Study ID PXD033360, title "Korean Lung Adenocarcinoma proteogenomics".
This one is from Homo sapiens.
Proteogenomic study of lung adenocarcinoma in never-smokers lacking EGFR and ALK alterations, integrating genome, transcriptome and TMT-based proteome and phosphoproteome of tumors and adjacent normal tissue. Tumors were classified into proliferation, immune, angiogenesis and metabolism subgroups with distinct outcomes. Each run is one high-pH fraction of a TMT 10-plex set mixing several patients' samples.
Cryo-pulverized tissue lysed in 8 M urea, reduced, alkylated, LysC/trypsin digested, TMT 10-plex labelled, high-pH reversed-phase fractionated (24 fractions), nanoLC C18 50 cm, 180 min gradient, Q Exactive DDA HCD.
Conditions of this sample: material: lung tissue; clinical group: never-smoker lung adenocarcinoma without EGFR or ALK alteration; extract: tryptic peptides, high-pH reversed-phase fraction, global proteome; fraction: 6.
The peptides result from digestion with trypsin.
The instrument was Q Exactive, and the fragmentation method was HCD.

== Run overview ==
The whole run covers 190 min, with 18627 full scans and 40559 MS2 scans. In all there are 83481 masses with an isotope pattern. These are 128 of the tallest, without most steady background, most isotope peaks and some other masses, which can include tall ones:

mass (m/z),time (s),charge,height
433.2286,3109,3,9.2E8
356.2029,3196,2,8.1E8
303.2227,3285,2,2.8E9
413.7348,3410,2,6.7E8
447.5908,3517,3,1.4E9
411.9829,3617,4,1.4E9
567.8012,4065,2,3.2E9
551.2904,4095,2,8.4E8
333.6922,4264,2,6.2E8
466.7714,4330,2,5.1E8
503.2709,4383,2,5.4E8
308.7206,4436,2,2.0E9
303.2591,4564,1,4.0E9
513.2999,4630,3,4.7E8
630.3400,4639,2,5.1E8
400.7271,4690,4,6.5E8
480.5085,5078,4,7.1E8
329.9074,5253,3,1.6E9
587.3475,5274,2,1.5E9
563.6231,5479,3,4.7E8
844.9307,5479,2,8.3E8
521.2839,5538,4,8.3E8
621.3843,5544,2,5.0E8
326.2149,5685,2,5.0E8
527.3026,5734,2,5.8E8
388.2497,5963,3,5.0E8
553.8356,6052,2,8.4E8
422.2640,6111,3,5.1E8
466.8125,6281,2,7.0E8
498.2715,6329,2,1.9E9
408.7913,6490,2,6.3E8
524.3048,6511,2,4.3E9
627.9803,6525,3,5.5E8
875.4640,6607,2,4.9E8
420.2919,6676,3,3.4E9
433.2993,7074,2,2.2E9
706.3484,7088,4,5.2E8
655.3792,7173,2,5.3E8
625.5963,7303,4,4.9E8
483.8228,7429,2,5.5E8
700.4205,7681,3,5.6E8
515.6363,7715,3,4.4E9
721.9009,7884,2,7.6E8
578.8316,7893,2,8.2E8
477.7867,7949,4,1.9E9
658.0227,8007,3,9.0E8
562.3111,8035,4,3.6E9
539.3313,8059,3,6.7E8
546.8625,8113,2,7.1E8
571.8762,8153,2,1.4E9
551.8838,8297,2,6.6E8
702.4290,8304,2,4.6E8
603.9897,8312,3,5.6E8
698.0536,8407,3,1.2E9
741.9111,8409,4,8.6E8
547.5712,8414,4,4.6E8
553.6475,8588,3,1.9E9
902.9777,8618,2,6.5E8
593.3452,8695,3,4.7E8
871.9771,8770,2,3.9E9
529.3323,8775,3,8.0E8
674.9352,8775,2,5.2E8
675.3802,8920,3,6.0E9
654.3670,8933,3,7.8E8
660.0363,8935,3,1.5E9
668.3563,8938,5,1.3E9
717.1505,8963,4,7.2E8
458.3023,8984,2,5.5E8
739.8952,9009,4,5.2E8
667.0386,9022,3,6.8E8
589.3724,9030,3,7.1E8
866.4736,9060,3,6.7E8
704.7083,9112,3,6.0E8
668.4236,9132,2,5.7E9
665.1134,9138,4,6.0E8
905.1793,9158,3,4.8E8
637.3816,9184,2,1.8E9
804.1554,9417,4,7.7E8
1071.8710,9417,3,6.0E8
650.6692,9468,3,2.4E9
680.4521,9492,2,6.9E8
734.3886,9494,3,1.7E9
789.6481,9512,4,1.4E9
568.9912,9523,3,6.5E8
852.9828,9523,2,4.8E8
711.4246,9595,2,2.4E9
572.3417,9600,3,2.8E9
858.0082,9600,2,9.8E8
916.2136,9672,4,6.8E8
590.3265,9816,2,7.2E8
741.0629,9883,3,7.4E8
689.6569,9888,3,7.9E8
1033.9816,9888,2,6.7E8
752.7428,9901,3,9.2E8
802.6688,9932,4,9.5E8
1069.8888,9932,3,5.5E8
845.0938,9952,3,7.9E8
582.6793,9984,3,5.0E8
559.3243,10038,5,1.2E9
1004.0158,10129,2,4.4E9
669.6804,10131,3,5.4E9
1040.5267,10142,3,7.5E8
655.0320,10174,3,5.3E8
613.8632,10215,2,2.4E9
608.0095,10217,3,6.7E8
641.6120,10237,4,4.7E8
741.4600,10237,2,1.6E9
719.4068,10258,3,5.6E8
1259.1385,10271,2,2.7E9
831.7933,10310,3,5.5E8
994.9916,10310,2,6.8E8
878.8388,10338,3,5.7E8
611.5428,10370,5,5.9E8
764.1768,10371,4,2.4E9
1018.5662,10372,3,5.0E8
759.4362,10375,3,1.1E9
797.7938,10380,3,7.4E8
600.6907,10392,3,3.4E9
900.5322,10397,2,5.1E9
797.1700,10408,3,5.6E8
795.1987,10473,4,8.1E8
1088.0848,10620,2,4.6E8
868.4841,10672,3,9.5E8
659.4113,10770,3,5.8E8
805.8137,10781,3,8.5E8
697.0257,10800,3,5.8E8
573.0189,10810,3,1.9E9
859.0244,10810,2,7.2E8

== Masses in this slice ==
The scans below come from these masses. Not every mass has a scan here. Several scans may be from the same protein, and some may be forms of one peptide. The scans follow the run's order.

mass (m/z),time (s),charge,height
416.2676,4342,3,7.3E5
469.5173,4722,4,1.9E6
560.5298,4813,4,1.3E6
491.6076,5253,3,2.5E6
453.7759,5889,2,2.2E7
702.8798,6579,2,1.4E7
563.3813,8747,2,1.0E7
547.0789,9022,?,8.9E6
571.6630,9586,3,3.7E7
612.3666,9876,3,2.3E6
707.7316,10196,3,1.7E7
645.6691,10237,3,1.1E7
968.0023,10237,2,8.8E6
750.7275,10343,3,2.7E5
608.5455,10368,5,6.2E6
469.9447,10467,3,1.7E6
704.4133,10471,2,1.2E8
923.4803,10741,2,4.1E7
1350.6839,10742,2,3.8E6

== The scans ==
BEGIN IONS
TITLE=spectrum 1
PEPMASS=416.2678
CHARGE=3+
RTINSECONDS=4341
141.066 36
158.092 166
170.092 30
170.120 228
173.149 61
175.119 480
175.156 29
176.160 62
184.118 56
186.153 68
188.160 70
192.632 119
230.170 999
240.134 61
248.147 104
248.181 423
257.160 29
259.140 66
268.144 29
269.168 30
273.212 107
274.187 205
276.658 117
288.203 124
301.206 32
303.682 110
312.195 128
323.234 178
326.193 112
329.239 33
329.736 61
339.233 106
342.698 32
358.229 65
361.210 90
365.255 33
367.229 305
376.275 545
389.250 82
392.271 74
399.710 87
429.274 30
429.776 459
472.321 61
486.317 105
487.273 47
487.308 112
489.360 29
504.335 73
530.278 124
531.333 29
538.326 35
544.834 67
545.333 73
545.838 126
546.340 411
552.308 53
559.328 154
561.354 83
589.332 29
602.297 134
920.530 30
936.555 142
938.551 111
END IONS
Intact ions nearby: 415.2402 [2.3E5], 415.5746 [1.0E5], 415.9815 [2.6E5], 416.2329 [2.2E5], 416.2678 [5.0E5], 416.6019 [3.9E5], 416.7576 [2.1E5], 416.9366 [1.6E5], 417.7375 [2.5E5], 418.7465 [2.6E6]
Fragment ions: 175.119 -> y1, 389.250 -> y3, 589.332 -> y5, 301.206 -> b1, 329.736 -> b2²⁺, 365.255 -> b3²⁺, 429.776 -> b4²⁺, 486.317 -> b5²⁺, 158.092 -> y1-NH3, 259.140 -> y2-NH3, 273.212 -> a1, 230.170 -> intact tag
Rank 1: (tmt)-AK(tmt)AEITR
Assignment confidence: 95%
From: Probable ATP-dependent RNA helicase DDX46 (DDX46, Q7L014)

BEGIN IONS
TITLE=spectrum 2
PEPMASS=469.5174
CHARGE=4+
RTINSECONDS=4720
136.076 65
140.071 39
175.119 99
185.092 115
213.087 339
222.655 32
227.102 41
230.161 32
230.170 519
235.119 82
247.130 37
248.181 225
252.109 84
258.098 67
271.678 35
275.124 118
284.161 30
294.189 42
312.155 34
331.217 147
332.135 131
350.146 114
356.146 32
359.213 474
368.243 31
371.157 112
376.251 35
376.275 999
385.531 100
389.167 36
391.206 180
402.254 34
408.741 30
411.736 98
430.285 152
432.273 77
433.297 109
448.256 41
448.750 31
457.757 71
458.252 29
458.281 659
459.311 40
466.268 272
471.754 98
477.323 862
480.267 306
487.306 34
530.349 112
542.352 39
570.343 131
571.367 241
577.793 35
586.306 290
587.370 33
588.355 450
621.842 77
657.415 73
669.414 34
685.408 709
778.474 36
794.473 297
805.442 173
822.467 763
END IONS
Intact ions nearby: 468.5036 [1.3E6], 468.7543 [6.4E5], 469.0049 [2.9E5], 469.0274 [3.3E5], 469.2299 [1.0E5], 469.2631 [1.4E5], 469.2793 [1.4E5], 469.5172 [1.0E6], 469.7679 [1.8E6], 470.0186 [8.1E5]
Fragment ions: 376.275 -> y1, 477.323 -> y2, 359.213 -> b1, 458.281 -> b2, 571.367 -> b3, 685.408 -> b4, 822.467 -> b5, 411.736 -> b5²⁺, 480.267 -> b6²⁺, 586.306 -> b8²⁺, 391.206 -> b8³⁺, 459.311 -> y2-H2O, 230.161 -> y2-H2O²⁺, 587.370 -> y3-H2O, 588.355 -> y3-NH3, 294.189 -> y3-H2O²⁺, 805.442 -> b5-NH3, 471.754 -> b6-NH3²⁺, 577.793 -> b8-NH3²⁺, 331.217 -> a1, 430.285 -> a2, 657.415 -> a4, 794.473 -> a5, 185.092 -> internal-PD-CO, 213.087 -> internal-PD, 235.119 -> internal-HP, 247.130 -> internal-HH-CO, 252.109 -> internal-NH, 275.124 -> internal-HH, 312.155 -> internal-PDV, 350.146 -> internal-HPD, 389.167 -> internal-NHH, 230.170 -> intact tag
Rank 1: (tmt)-EVINHHPDVQTK(tmt)
Assignment confidence: 99%
From: Terminal uridylyltransferase 7 (TUT7, Q5VYS8)

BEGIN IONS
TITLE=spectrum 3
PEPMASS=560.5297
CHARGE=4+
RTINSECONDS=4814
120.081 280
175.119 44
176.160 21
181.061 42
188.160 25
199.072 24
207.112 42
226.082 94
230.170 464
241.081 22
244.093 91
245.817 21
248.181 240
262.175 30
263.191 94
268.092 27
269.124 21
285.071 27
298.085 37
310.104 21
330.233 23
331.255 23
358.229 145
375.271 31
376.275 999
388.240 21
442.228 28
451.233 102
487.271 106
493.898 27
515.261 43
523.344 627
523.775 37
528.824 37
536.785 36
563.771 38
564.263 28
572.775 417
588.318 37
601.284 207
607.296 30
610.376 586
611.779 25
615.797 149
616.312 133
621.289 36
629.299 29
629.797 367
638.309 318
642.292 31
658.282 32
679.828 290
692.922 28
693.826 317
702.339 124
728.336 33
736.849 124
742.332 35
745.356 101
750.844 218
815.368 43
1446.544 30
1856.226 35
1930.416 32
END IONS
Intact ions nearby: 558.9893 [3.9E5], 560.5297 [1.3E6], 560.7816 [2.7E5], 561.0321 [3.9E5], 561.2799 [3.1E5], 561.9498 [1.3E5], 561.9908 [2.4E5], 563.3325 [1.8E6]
Fragment ions: 376.275 -> y1, 523.344 -> y2, 262.175 -> y2²⁺, 610.376 -> y3, 358.229 -> b1, 487.271 -> b2, 616.312 -> b3, 745.356 -> b4, 451.233 -> b5²⁺, 515.261 -> b6²⁺, 572.775 -> b7²⁺, 601.284 -> b8²⁺, 629.797 -> b9²⁺, 693.826 -> b10²⁺, 750.844 -> b11²⁺, 815.368 -> b12²⁺, 728.336 -> b4-NH3, 442.228 -> b5-H2O²⁺, 563.771 -> b7-H2O²⁺, 564.263 -> b7-NH3²⁺, 621.289 -> b9-NH3²⁺, 742.332 -> b11-NH3²⁺, 330.233 -> a1, 588.318 -> a3, 244.093 -> internal-QD, 120.081 -> immonium F, 230.170 -> intact tag
Rank 1: (tmt)-QEEERQDGGQNESFK(tmt)
Assignment confidence: 99%
From: Probable ATP-dependent RNA helicase DDX46 (DDX46, Q7L014)

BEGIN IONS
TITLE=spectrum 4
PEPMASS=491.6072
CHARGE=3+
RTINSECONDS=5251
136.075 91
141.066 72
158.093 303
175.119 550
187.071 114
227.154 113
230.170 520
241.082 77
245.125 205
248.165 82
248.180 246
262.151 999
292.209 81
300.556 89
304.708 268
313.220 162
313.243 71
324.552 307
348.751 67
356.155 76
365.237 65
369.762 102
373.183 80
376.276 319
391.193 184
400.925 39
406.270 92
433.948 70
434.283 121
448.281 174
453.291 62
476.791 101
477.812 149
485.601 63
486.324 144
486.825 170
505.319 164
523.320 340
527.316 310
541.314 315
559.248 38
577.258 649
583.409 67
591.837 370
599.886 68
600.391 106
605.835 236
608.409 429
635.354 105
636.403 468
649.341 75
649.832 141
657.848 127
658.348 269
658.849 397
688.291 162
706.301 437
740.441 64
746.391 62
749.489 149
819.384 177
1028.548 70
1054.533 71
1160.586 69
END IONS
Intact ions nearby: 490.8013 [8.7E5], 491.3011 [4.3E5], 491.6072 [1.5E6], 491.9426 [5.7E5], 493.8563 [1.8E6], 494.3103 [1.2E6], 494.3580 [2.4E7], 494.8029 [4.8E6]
Fragment ions: nothing assigned
Rank 1: not identified

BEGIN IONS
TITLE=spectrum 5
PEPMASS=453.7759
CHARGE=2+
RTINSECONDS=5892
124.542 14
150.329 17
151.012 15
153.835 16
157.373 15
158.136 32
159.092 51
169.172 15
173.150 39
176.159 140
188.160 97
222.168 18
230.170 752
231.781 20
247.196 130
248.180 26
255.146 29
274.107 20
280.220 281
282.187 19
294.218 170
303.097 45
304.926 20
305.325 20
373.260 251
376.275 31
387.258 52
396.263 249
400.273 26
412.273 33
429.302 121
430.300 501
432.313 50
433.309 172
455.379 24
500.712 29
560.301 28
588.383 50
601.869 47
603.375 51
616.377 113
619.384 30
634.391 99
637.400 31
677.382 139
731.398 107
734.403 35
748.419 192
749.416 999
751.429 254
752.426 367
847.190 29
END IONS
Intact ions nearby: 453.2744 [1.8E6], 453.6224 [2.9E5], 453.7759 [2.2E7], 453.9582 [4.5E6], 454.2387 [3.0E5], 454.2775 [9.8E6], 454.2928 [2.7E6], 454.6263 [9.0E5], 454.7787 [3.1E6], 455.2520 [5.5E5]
Fragment ions: nothing assigned
Rank 1: no peptide assigned

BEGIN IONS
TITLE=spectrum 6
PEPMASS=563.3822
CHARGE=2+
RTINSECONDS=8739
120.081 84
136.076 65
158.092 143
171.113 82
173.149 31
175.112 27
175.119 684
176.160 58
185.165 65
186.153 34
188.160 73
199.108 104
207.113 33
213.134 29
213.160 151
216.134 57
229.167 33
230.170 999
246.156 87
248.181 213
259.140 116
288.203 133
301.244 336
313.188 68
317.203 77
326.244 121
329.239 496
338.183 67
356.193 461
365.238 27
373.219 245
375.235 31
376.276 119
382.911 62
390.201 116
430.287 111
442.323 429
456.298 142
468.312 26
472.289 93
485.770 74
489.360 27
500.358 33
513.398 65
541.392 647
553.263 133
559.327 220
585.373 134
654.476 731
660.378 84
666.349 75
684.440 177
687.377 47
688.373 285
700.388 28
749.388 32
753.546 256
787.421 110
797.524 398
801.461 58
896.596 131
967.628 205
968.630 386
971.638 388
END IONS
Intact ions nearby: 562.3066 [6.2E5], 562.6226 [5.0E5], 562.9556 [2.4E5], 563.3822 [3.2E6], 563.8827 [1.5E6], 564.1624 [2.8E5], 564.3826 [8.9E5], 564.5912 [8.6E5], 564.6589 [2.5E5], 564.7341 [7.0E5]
Fragment ions: 175.119 -> y1, 373.219 -> y3, 472.289 -> y4, 585.373 -> y5, 684.440 -> y6, 797.524 -> y7, 329.239 -> b1, 442.323 -> b2, 541.392 -> b3, 654.476 -> b4, 753.546 -> b5, 158.092 -> y1-NH3, 259.140 -> y2-NH3, 356.193 -> y3-NH3, 301.244 -> a1, 513.398 -> a3, 171.113 -> internal-PT-CO, 185.165 -> internal-LV-CO, 199.108 -> internal-PT, 213.160 -> internal-LV, 326.244 -> internal-LVL, 230.170 -> intact tag
Rank 1: (tmt)-VLVLVPTR
Assignment confidence: 99%
From: Probable ATP-dependent RNA helicase DDX27 (DDX27, Q96GQ7)

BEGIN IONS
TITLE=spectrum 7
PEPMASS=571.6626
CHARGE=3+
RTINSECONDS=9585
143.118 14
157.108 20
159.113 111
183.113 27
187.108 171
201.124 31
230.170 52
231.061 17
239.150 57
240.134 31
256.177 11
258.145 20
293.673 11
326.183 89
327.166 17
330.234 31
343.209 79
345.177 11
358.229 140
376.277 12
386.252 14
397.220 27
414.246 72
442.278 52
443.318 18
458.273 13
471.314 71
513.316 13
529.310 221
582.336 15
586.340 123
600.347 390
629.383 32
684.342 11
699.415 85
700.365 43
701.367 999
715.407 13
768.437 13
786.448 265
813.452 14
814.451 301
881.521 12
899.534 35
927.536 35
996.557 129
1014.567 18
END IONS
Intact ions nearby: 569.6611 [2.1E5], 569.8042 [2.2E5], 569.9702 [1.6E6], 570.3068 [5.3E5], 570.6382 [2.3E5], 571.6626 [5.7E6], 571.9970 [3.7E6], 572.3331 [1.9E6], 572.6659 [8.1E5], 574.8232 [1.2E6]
Fragment ions: 187.108 -> y2, 343.209 -> y3, 442.278 -> y4, 529.310 -> y5, 600.347 -> y6, 699.415 -> y7, 786.448 -> y8, 899.534 -> y9, 358.229 -> b1, 471.314 -> b2, 586.340 -> b3, 701.367 -> b4, 814.451 -> b5, 927.536 -> b6, 1014.567 -> b7, 326.183 -> y3-NH3, 582.336 -> y6-H2O, 768.437 -> y8-H2O, 881.521 -> y9-H2O, 684.342 -> b4-NH3, 996.557 -> b7-H2O, 330.234 -> a1, 443.318 -> a2, 183.113 -> internal-LS-H2O, 201.124 -> internal-LS, 231.061 -> internal-DD, 240.134 -> internal-SVA-H2O, 256.177 -> internal-VR, 258.145 -> internal-SVA, 345.177 -> internal-SVAS, 414.246 -> internal-ASVR, 230.170 -> intact tag
Rank 1: (tmt)-QIDDILSVASVRPA
Assignment confidence: 99%
From: Aldo-keto reductase family 1 member A1 (AKR1A1, P14550)

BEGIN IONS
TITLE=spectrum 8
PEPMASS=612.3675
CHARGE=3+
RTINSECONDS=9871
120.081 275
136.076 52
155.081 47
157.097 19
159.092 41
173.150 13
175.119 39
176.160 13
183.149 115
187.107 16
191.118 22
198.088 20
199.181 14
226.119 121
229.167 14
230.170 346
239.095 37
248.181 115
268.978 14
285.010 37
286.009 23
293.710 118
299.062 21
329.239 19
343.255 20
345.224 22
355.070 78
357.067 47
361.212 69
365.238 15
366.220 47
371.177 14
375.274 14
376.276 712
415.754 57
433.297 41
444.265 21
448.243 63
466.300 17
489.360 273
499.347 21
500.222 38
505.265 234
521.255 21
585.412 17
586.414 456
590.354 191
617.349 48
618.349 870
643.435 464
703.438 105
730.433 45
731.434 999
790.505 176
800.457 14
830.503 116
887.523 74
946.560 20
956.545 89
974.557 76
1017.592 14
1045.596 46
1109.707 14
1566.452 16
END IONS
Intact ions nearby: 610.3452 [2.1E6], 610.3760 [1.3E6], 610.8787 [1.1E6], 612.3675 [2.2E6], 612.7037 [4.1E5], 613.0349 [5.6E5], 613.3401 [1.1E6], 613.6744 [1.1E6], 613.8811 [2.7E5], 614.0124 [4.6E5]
Fragment ions: 376.276 -> y1, 489.360 -> y2, 586.414 -> y3, 293.710 -> y3²⁺, 643.435 -> y4, 790.505 -> y5, 361.212 -> b1, 448.243 -> b2, 505.265 -> b3, 618.349 -> b4, 731.434 -> b5, 830.503 -> b6, 887.523 -> b7, 974.557 -> b8, 1045.596 -> b9, 956.545 -> b8-H2O, 590.354 -> a4, 703.438 -> a5, 946.560 -> a8, 1017.592 -> a9, 155.081 -> internal-GP, 157.097 -> internal-VG, 120.081 -> immonium F, 230.170 -> intact tag
Rank 1: (tmt)-MSGLIVGSAFGPIK(tmt)
Assignment confidence: 99%
From: General transcription factor 3C polypeptide 4 (GTF3C4, Q9UKN8)

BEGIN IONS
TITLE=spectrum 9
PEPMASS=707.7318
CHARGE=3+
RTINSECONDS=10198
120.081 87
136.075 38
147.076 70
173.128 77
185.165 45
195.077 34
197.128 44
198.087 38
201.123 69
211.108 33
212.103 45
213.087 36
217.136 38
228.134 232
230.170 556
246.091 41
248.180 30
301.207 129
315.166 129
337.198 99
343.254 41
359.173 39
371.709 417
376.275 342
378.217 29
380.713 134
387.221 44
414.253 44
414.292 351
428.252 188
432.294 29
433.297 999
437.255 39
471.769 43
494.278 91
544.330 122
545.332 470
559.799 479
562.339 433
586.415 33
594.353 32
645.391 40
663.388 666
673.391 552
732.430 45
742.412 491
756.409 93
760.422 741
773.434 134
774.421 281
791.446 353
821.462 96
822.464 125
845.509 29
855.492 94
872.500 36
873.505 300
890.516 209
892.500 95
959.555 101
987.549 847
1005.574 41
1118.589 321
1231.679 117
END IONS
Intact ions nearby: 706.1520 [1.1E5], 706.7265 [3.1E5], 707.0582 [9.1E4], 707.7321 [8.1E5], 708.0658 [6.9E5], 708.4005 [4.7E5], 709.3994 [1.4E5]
Fragment ions: 376.275 -> y1, 433.297 -> y2, 562.339 -> y3, 663.388 -> y4, 791.446 -> y5, 890.516 -> y6, 301.207 -> b1, 414.292 -> b2, 545.332 -> b3, 673.391 -> b4, 760.422 -> b5, 873.505 -> b6, 987.549 -> b7, 1118.589 -> b8, 1231.679 -> b9, 544.330 -> y3-H2O, 773.434 -> y5-H2O, 774.421 -> y5-NH3, 387.221 -> y5-H2O²⁺, 872.500 -> y6-H2O, 742.412 -> b5-H2O, 855.492 -> b6-H2O, 645.391 -> a4, 732.430 -> a5, 845.509 -> a6, 959.555 -> a7, 173.128 -> internal-SL-CO, 201.123 -> internal-SL, 228.134 -> internal-LN, 246.091 -> internal-NM, 315.166 -> internal-SLN, 359.173 -> internal-LNM, 230.170 -> intact tag
Rank 1: (tmt)-ALMQSLNMLVQTEGK(tmt)
Assignment confidence: 99%
From: Probable bifunctional dTTP/UTP pyrophosphatase/methyltransferase protein (ASMTL, O95671)

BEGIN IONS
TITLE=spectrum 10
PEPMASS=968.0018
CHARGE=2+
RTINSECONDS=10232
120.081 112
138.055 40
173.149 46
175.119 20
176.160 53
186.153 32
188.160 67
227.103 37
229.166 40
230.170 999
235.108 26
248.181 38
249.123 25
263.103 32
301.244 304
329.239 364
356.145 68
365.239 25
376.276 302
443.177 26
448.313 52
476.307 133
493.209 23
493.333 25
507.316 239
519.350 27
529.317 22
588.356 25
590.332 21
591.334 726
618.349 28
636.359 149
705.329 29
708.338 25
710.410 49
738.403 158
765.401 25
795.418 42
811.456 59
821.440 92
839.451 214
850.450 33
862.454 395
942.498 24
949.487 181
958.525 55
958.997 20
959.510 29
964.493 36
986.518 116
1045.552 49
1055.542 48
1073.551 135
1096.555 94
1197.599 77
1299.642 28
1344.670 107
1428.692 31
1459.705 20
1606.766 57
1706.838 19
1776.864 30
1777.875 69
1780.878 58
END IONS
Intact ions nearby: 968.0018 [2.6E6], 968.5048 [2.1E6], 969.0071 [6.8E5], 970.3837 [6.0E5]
Fragment ions: 376.276 -> y1, 507.316 -> y2, 636.359 -> y3, 765.401 -> y4, 862.454 -> y5, 949.487 -> y6, 1096.555 -> y7, 1197.599 -> y8, 1344.670 -> y9, 1459.705 -> y10, 1606.766 -> y11, 329.239 -> b1, 476.307 -> b2, 591.334 -> b3, 738.403 -> b4, 839.451 -> b5, 986.518 -> b6, 1073.551 -> b7, 1299.642 -> b9, 1428.692 -> b10, 618.349 -> y3-H2O, 821.440 -> b5-H2O, 1055.542 -> b7-H2O, 301.244 -> a1, 448.313 -> a2, 710.410 -> a4, 811.456 -> a5, 958.525 -> a6, 1045.552 -> a7, 958.997 -> parent-H2O²⁺, 227.103 -> internal-PE, 235.108 -> internal-FS, 249.123 -> internal-FT, 263.103 -> internal-FD, 356.145 -> internal-PEE, 443.177 -> internal-SPEE, 120.081 -> immonium F, 230.170 -> intact tag
Rank 1: (tmt)-VFDFTFSPEEMK(tmt)
Assignment confidence: 99%
From: Aldo-keto reductase family 1 member A1 (AKR1A1, P14550)

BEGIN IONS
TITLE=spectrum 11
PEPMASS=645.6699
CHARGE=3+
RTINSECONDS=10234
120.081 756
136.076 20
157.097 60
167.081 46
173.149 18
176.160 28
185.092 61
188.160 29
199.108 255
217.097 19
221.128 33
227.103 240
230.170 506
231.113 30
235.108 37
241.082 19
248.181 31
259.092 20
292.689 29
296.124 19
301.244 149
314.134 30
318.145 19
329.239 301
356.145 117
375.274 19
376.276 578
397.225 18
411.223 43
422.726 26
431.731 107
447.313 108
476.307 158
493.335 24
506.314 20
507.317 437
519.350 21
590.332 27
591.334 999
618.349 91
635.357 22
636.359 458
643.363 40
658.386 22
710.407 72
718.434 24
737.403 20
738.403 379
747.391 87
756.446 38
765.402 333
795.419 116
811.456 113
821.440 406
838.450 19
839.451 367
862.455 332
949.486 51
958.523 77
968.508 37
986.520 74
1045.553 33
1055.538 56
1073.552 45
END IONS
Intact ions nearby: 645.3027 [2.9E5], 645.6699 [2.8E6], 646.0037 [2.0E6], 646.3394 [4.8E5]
The same neutral mass as scan 10, at another charge and at about the same time. Recurring here: scan 10's b6, b7, y1, y2, y3, y4, y5 and y6.
Fragment ions: 376.276 -> y1, 507.317 -> y2, 636.359 -> y3, 765.402 -> y4, 862.455 -> y5, 431.731 -> y5²⁺, 949.486 -> y6, 329.239 -> b1, 476.307 -> b2, 591.334 -> b3, 738.403 -> b4, 839.451 -> b5, 986.520 -> b6, 1073.552 -> b7, 618.349 -> y3-H2O, 747.391 -> y4-H2O, 422.726 -> y5-H2O²⁺, 821.440 -> b5-H2O, 968.508 -> b6-H2O, 1055.538 -> b7-H2O, 301.244 -> a1, 710.407 -> a4, 811.456 -> a5, 958.523 -> a6, 1045.553 -> a7, 157.097 -> internal-SP-CO, 167.081 -> internal-SP-H2O, 185.092 -> internal-SP, 199.108 -> internal-PE-CO, 217.097 -> internal-FS-H2O, 227.103 -> internal-PE, 235.108 -> internal-FS, 241.082 -> internal-EE-H2O, 259.092 -> internal-EE, 296.124 -> internal-SPE-H2O, 314.134 -> internal-SPE, 356.145 -> internal-PEE, 120.081 -> immonium F, 230.170 -> intact tag
Rank 1: (tmt)-VFDFTFSPEEMK(tmt)
Assignment confidence: 99%
From: Aldo-keto reductase family 1 member A1 (AKR1A1, P14550)

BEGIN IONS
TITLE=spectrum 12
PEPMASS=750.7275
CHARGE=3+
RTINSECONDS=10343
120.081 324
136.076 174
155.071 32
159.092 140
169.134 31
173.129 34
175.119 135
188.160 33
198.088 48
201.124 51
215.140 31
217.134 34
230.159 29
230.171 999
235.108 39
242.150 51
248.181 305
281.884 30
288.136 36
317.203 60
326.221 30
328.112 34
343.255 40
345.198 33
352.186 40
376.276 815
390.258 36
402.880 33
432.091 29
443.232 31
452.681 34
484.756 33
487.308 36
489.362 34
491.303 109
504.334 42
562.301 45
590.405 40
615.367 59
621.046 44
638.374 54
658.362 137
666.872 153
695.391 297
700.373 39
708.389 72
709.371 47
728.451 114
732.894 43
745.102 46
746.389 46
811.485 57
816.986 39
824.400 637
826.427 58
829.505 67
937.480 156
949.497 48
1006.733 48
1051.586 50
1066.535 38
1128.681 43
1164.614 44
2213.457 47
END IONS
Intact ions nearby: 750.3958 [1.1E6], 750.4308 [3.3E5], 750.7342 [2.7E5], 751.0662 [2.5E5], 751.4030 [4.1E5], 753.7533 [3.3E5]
Fragment ions: 376.276 -> y1, 491.303 -> y2, 638.374 -> y3, 695.391 -> y4, 826.427 -> y5, 317.203 -> b1, 562.301 -> b4, 709.371 -> b5, 824.400 -> b6, 937.480 -> b7, 1164.614 -> b9, 390.258 -> a2, 120.081 -> immonium F, 230.171 -> intact tag
Rank 1: (tmt)-STSGFDIINM(ox)LMGFDK(tmt)
Assignment confidence: 85%
Alternative assignments: something unlisted (15%)
From: Armadillo-like helical domain-containing protein 3 (ARMH3, Q5T2E6)

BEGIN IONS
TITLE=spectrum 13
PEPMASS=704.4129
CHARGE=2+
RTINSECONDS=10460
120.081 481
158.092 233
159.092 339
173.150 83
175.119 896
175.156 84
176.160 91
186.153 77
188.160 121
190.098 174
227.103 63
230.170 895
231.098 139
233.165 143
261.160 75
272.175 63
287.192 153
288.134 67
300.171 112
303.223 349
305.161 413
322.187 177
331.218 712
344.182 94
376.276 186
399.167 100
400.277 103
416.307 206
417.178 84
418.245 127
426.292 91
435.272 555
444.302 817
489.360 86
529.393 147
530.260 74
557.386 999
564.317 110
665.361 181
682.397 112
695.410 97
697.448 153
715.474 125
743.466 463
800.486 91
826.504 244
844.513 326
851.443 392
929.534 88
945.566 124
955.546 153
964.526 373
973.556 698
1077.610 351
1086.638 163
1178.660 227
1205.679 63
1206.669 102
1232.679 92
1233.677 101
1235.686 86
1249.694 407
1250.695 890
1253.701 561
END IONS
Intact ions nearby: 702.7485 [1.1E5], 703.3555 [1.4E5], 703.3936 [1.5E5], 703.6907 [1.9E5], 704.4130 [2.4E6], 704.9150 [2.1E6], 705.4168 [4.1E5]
Fragment ions: 175.119 -> y1, 322.187 -> y2, 435.272 -> y3, 564.317 -> y4, 665.361 -> y5, 851.443 -> y6, 964.526 -> y7, 1077.610 -> y8, 331.218 -> b1, 444.302 -> b2, 557.386 -> b3, 743.466 -> b4, 844.513 -> b5, 973.556 -> b6, 1086.638 -> b7, 158.092 -> y1-NH3, 305.161 -> y2-NH3, 418.245 -> y3-NH3, 426.292 -> b2-H2O, 826.504 -> b5-H2O, 955.546 -> b6-H2O, 303.223 -> a1, 416.307 -> a2, 529.393 -> a3, 715.474 -> a4, 945.566 -> a6, 695.410 -> parent-H2O²⁺, 231.098 -> internal-TE, 233.165 -> internal-LF-CO, 261.160 -> internal-LF, 272.175 -> internal-LW-CO, 288.134 -> internal-WT, 300.171 -> internal-LW, 344.182 -> internal-TEL, 399.167 -> internal-WTE-H2O, 417.178 -> internal-WTE, 530.260 -> internal-LWTE, 120.081 -> immonium F, 159.092 -> immonium W, 230.170 -> intact tag
Rank 1: (tmt)-TLLWTELFR
Assignment confidence: 99%
From: NADH dehydrogenase [ubiquinone] iron-sulfur protein 8, mitochondrial (NDUFS8, O00217)

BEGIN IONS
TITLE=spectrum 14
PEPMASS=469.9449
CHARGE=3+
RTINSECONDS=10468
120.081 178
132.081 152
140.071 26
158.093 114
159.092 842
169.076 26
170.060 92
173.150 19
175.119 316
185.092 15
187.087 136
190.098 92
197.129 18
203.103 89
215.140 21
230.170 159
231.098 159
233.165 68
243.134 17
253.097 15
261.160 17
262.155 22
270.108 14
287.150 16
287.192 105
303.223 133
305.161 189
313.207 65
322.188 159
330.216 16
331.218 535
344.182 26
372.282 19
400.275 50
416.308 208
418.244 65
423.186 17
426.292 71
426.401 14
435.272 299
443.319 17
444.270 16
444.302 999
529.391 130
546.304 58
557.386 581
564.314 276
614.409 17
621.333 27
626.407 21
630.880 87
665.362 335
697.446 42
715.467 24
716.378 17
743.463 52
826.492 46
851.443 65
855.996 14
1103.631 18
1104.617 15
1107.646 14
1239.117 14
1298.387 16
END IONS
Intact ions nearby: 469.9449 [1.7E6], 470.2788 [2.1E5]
The same neutral mass as scan 13, at another charge and at about the same time. The peaks in common include that scan's b3, b4, y1, y2, y3, y4, y5 and y6.
Fragment ions: 175.119 -> y1, 322.188 -> y2, 435.272 -> y3, 564.314 -> y4, 665.362 -> y5, 851.443 -> y6, 331.218 -> b1, 444.302 -> b2, 557.386 -> b3, 743.463 -> b4, 158.093 -> y1-NH3, 305.161 -> y2-NH3, 418.244 -> y3-NH3, 546.304 -> y4-H2O, 426.292 -> b2-H2O, 303.223 -> a1, 416.308 -> a2, 529.391 -> a3, 715.467 -> a4, 203.103 -> internal-TE-CO, 215.140 -> internal-EL-CO, 231.098 -> internal-TE, 233.165 -> internal-LF-CO, 243.134 -> internal-EL, 261.160 -> internal-LF, 344.182 -> internal-TEL, 120.081 -> immonium F, 159.092 -> immonium W, 230.170 -> intact tag
Rank 1: (tmt)-TLLWTELFR
Assignment confidence: 99%
From: NADH dehydrogenase [ubiquinone] iron-sulfur protein 8, mitochondrial (NDUFS8, O00217)

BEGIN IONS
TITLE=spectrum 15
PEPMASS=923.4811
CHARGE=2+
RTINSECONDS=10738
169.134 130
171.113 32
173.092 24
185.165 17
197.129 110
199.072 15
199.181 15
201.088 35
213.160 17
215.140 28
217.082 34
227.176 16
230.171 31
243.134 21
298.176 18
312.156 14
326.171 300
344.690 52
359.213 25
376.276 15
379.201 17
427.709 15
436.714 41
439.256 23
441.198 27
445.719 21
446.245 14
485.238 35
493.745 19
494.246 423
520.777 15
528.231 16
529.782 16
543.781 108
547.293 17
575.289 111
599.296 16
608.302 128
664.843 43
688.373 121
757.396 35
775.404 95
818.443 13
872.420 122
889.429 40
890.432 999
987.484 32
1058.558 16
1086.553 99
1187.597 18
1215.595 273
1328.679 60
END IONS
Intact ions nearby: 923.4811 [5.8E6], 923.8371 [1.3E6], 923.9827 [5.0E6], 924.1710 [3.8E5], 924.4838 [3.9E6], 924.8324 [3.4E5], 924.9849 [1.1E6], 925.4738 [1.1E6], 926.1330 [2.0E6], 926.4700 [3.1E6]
Fragment ions: 359.213 -> b1, 446.245 -> b2, 575.289 -> b3, 688.373 -> b4, 775.404 -> b5, 890.432 -> b6, 987.484 -> b7, 1086.553 -> b8, 1215.595 -> b9, 1328.679 -> b10, 217.082 -> y2-H2O, 757.396 -> b5-H2O, 872.420 -> b6-H2O, 547.293 -> a3, 1058.558 -> a8, 1187.597 -> a9, 169.134 -> internal-PV-CO, 171.113 -> internal-VA, 173.092 -> internal-AE-CO, 185.165 -> internal-LV-CO, 197.129 -> internal-PV, 199.181 -> internal-LL-CO, 201.088 -> internal-AE, 213.160 -> internal-LV, 215.140 -> internal-EL-CO, 227.176 -> internal-LL, 243.134 -> internal-EL, 312.156 -> internal-DPV, 326.171 -> internal-PVE, 439.256 -> internal-PVEL, 441.198 -> internal-DPVE, 230.171 -> intact tag
Rank 1: (tmt)-ESELSDPVELLVAES
Assignment confidence: 99%
From: Alpha-1B-glycoprotein (A1BG, P04217)

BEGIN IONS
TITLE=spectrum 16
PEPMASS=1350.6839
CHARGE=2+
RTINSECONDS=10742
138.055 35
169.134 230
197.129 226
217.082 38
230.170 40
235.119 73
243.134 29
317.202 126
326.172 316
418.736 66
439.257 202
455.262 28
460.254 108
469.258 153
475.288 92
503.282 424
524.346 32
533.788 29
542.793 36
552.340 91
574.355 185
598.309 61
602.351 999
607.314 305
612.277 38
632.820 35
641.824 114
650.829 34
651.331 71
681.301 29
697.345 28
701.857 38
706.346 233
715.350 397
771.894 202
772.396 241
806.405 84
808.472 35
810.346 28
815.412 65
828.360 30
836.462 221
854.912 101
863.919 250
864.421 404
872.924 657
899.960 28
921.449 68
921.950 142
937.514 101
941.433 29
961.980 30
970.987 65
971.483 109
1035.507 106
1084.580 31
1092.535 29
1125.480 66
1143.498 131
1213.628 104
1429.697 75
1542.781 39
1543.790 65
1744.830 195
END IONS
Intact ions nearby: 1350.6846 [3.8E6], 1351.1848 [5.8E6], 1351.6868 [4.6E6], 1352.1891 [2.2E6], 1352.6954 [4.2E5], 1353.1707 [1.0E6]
Compared with scan 15, this peptide measures about 854.41 Da heavier. Shifted by that mass: scan 15's b1 to 1213.628 (b8 here), b3 to 1429.697 (b10 here), b4 to 1542.781 (b11 here), b6 to 1744.830 (b13 here).
Fragment ions: 317.202 -> b1, 503.282 -> b2, 602.351 -> b3, 836.462 -> b5, 937.514 -> b6, 1084.580 -> b7, 1213.628 -> b8, 1429.697 -> b10, 1542.781 -> b11, 771.894 -> b11²⁺, 815.412 -> b12²⁺, 1744.830 -> b13, 872.924 -> b13²⁺, 921.449 -> b14²⁺, 970.987 -> b15²⁺, 1035.507 -> b16²⁺, 217.082 -> y2-H2O, 806.405 -> b12-H2O²⁺, 863.919 -> b13-H2O²⁺, 961.980 -> b15-H2O²⁺, 475.288 -> a2, 574.355 -> a3, 808.472 -> a5, 169.134 -> internal-VP-CO, 197.129 -> internal-VP, 235.119 -> internal-PH, 243.134 -> internal-EL, 326.172 -> internal-PVE, 439.257 -> internal-PVEL, 552.340 -> internal-PVELL, 612.277 -> internal-PHTFE, 230.170 -> intact tag, 772.396 -> b11²⁺ isotope, 864.421 -> b13-H2O²⁺ isotope, 921.950 -> b14²⁺ isotope, 971.483 -> b15²⁺ isotope, 1543.790 -> b11 isotope
Rank 1: (tmt)-SWVPHTFESELSDPVELLVAES
Assignment confidence: 99%
From: Alpha-1B-glycoprotein (A1BG, P04217)

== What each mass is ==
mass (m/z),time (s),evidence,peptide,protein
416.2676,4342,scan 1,(tmt)-AK(tmt)AEITR,DDX46
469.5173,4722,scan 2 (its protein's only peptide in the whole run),(tmt)-EVINHHPDVQTK(tmt),TUT7 (rests on one peptide)
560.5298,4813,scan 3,(tmt)-QEEERQDGGQNESFK(tmt),DDX46
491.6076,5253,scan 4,unlabelled,-
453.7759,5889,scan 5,unlabelled,-
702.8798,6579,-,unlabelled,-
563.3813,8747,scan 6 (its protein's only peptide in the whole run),(tmt)-VLVLVPTR,DDX27 (rests on one peptide)
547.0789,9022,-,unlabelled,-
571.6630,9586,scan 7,(tmt)-QIDDILSVASVRPA,AKR1A1
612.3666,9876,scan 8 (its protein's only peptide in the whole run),(tmt)-MSGLIVGSAFGPIK(tmt),GTF3C4 (rests on one peptide)
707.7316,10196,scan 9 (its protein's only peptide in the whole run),(tmt)-ALMQSLNMLVQTEGK(tmt),ASMTL (rests on one peptide)
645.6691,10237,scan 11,(tmt)-VFDFTFSPEEMK(tmt),AKR1A1
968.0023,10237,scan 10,(tmt)-VFDFTFSPEEMK(tmt),AKR1A1
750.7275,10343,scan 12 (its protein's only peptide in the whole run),(tmt)-STSGFDIINM(ox)LMGFDK(tmt),ARMH3 (rests on one peptide)
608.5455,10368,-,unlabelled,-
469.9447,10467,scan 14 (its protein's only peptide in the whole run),(tmt)-TLLWTELFR,NDUFS8 (rests on one peptide)
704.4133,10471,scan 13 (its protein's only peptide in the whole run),(tmt)-TLLWTELFR,NDUFS8 (rests on one peptide)
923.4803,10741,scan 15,(tmt)-ESELSDPVELLVAES,A1BG
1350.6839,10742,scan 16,(tmt)-SWVPHTFESELSDPVELLVAES,A1BG

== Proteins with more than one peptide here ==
- Scans 1 and 3: 2 peptides of Probable ATP-dependent RNA helicase DDX46 (DDX46, Q7L014). These scans cover residues 916-930 and 1001-1007 of its 1031 residues.
- Scans 7, 10 and 11: 2 peptides of Aldo-keto reductase family 1 member A1 (AKR1A1, P14550). These scans cover residues 168-181 and 276-287 of its 325 residues.
- Scans 15 and 16: 2 peptides of Alpha-1B-glycoprotein (A1BG, P04217). These scans cover residues 474-495 of its 495 residues.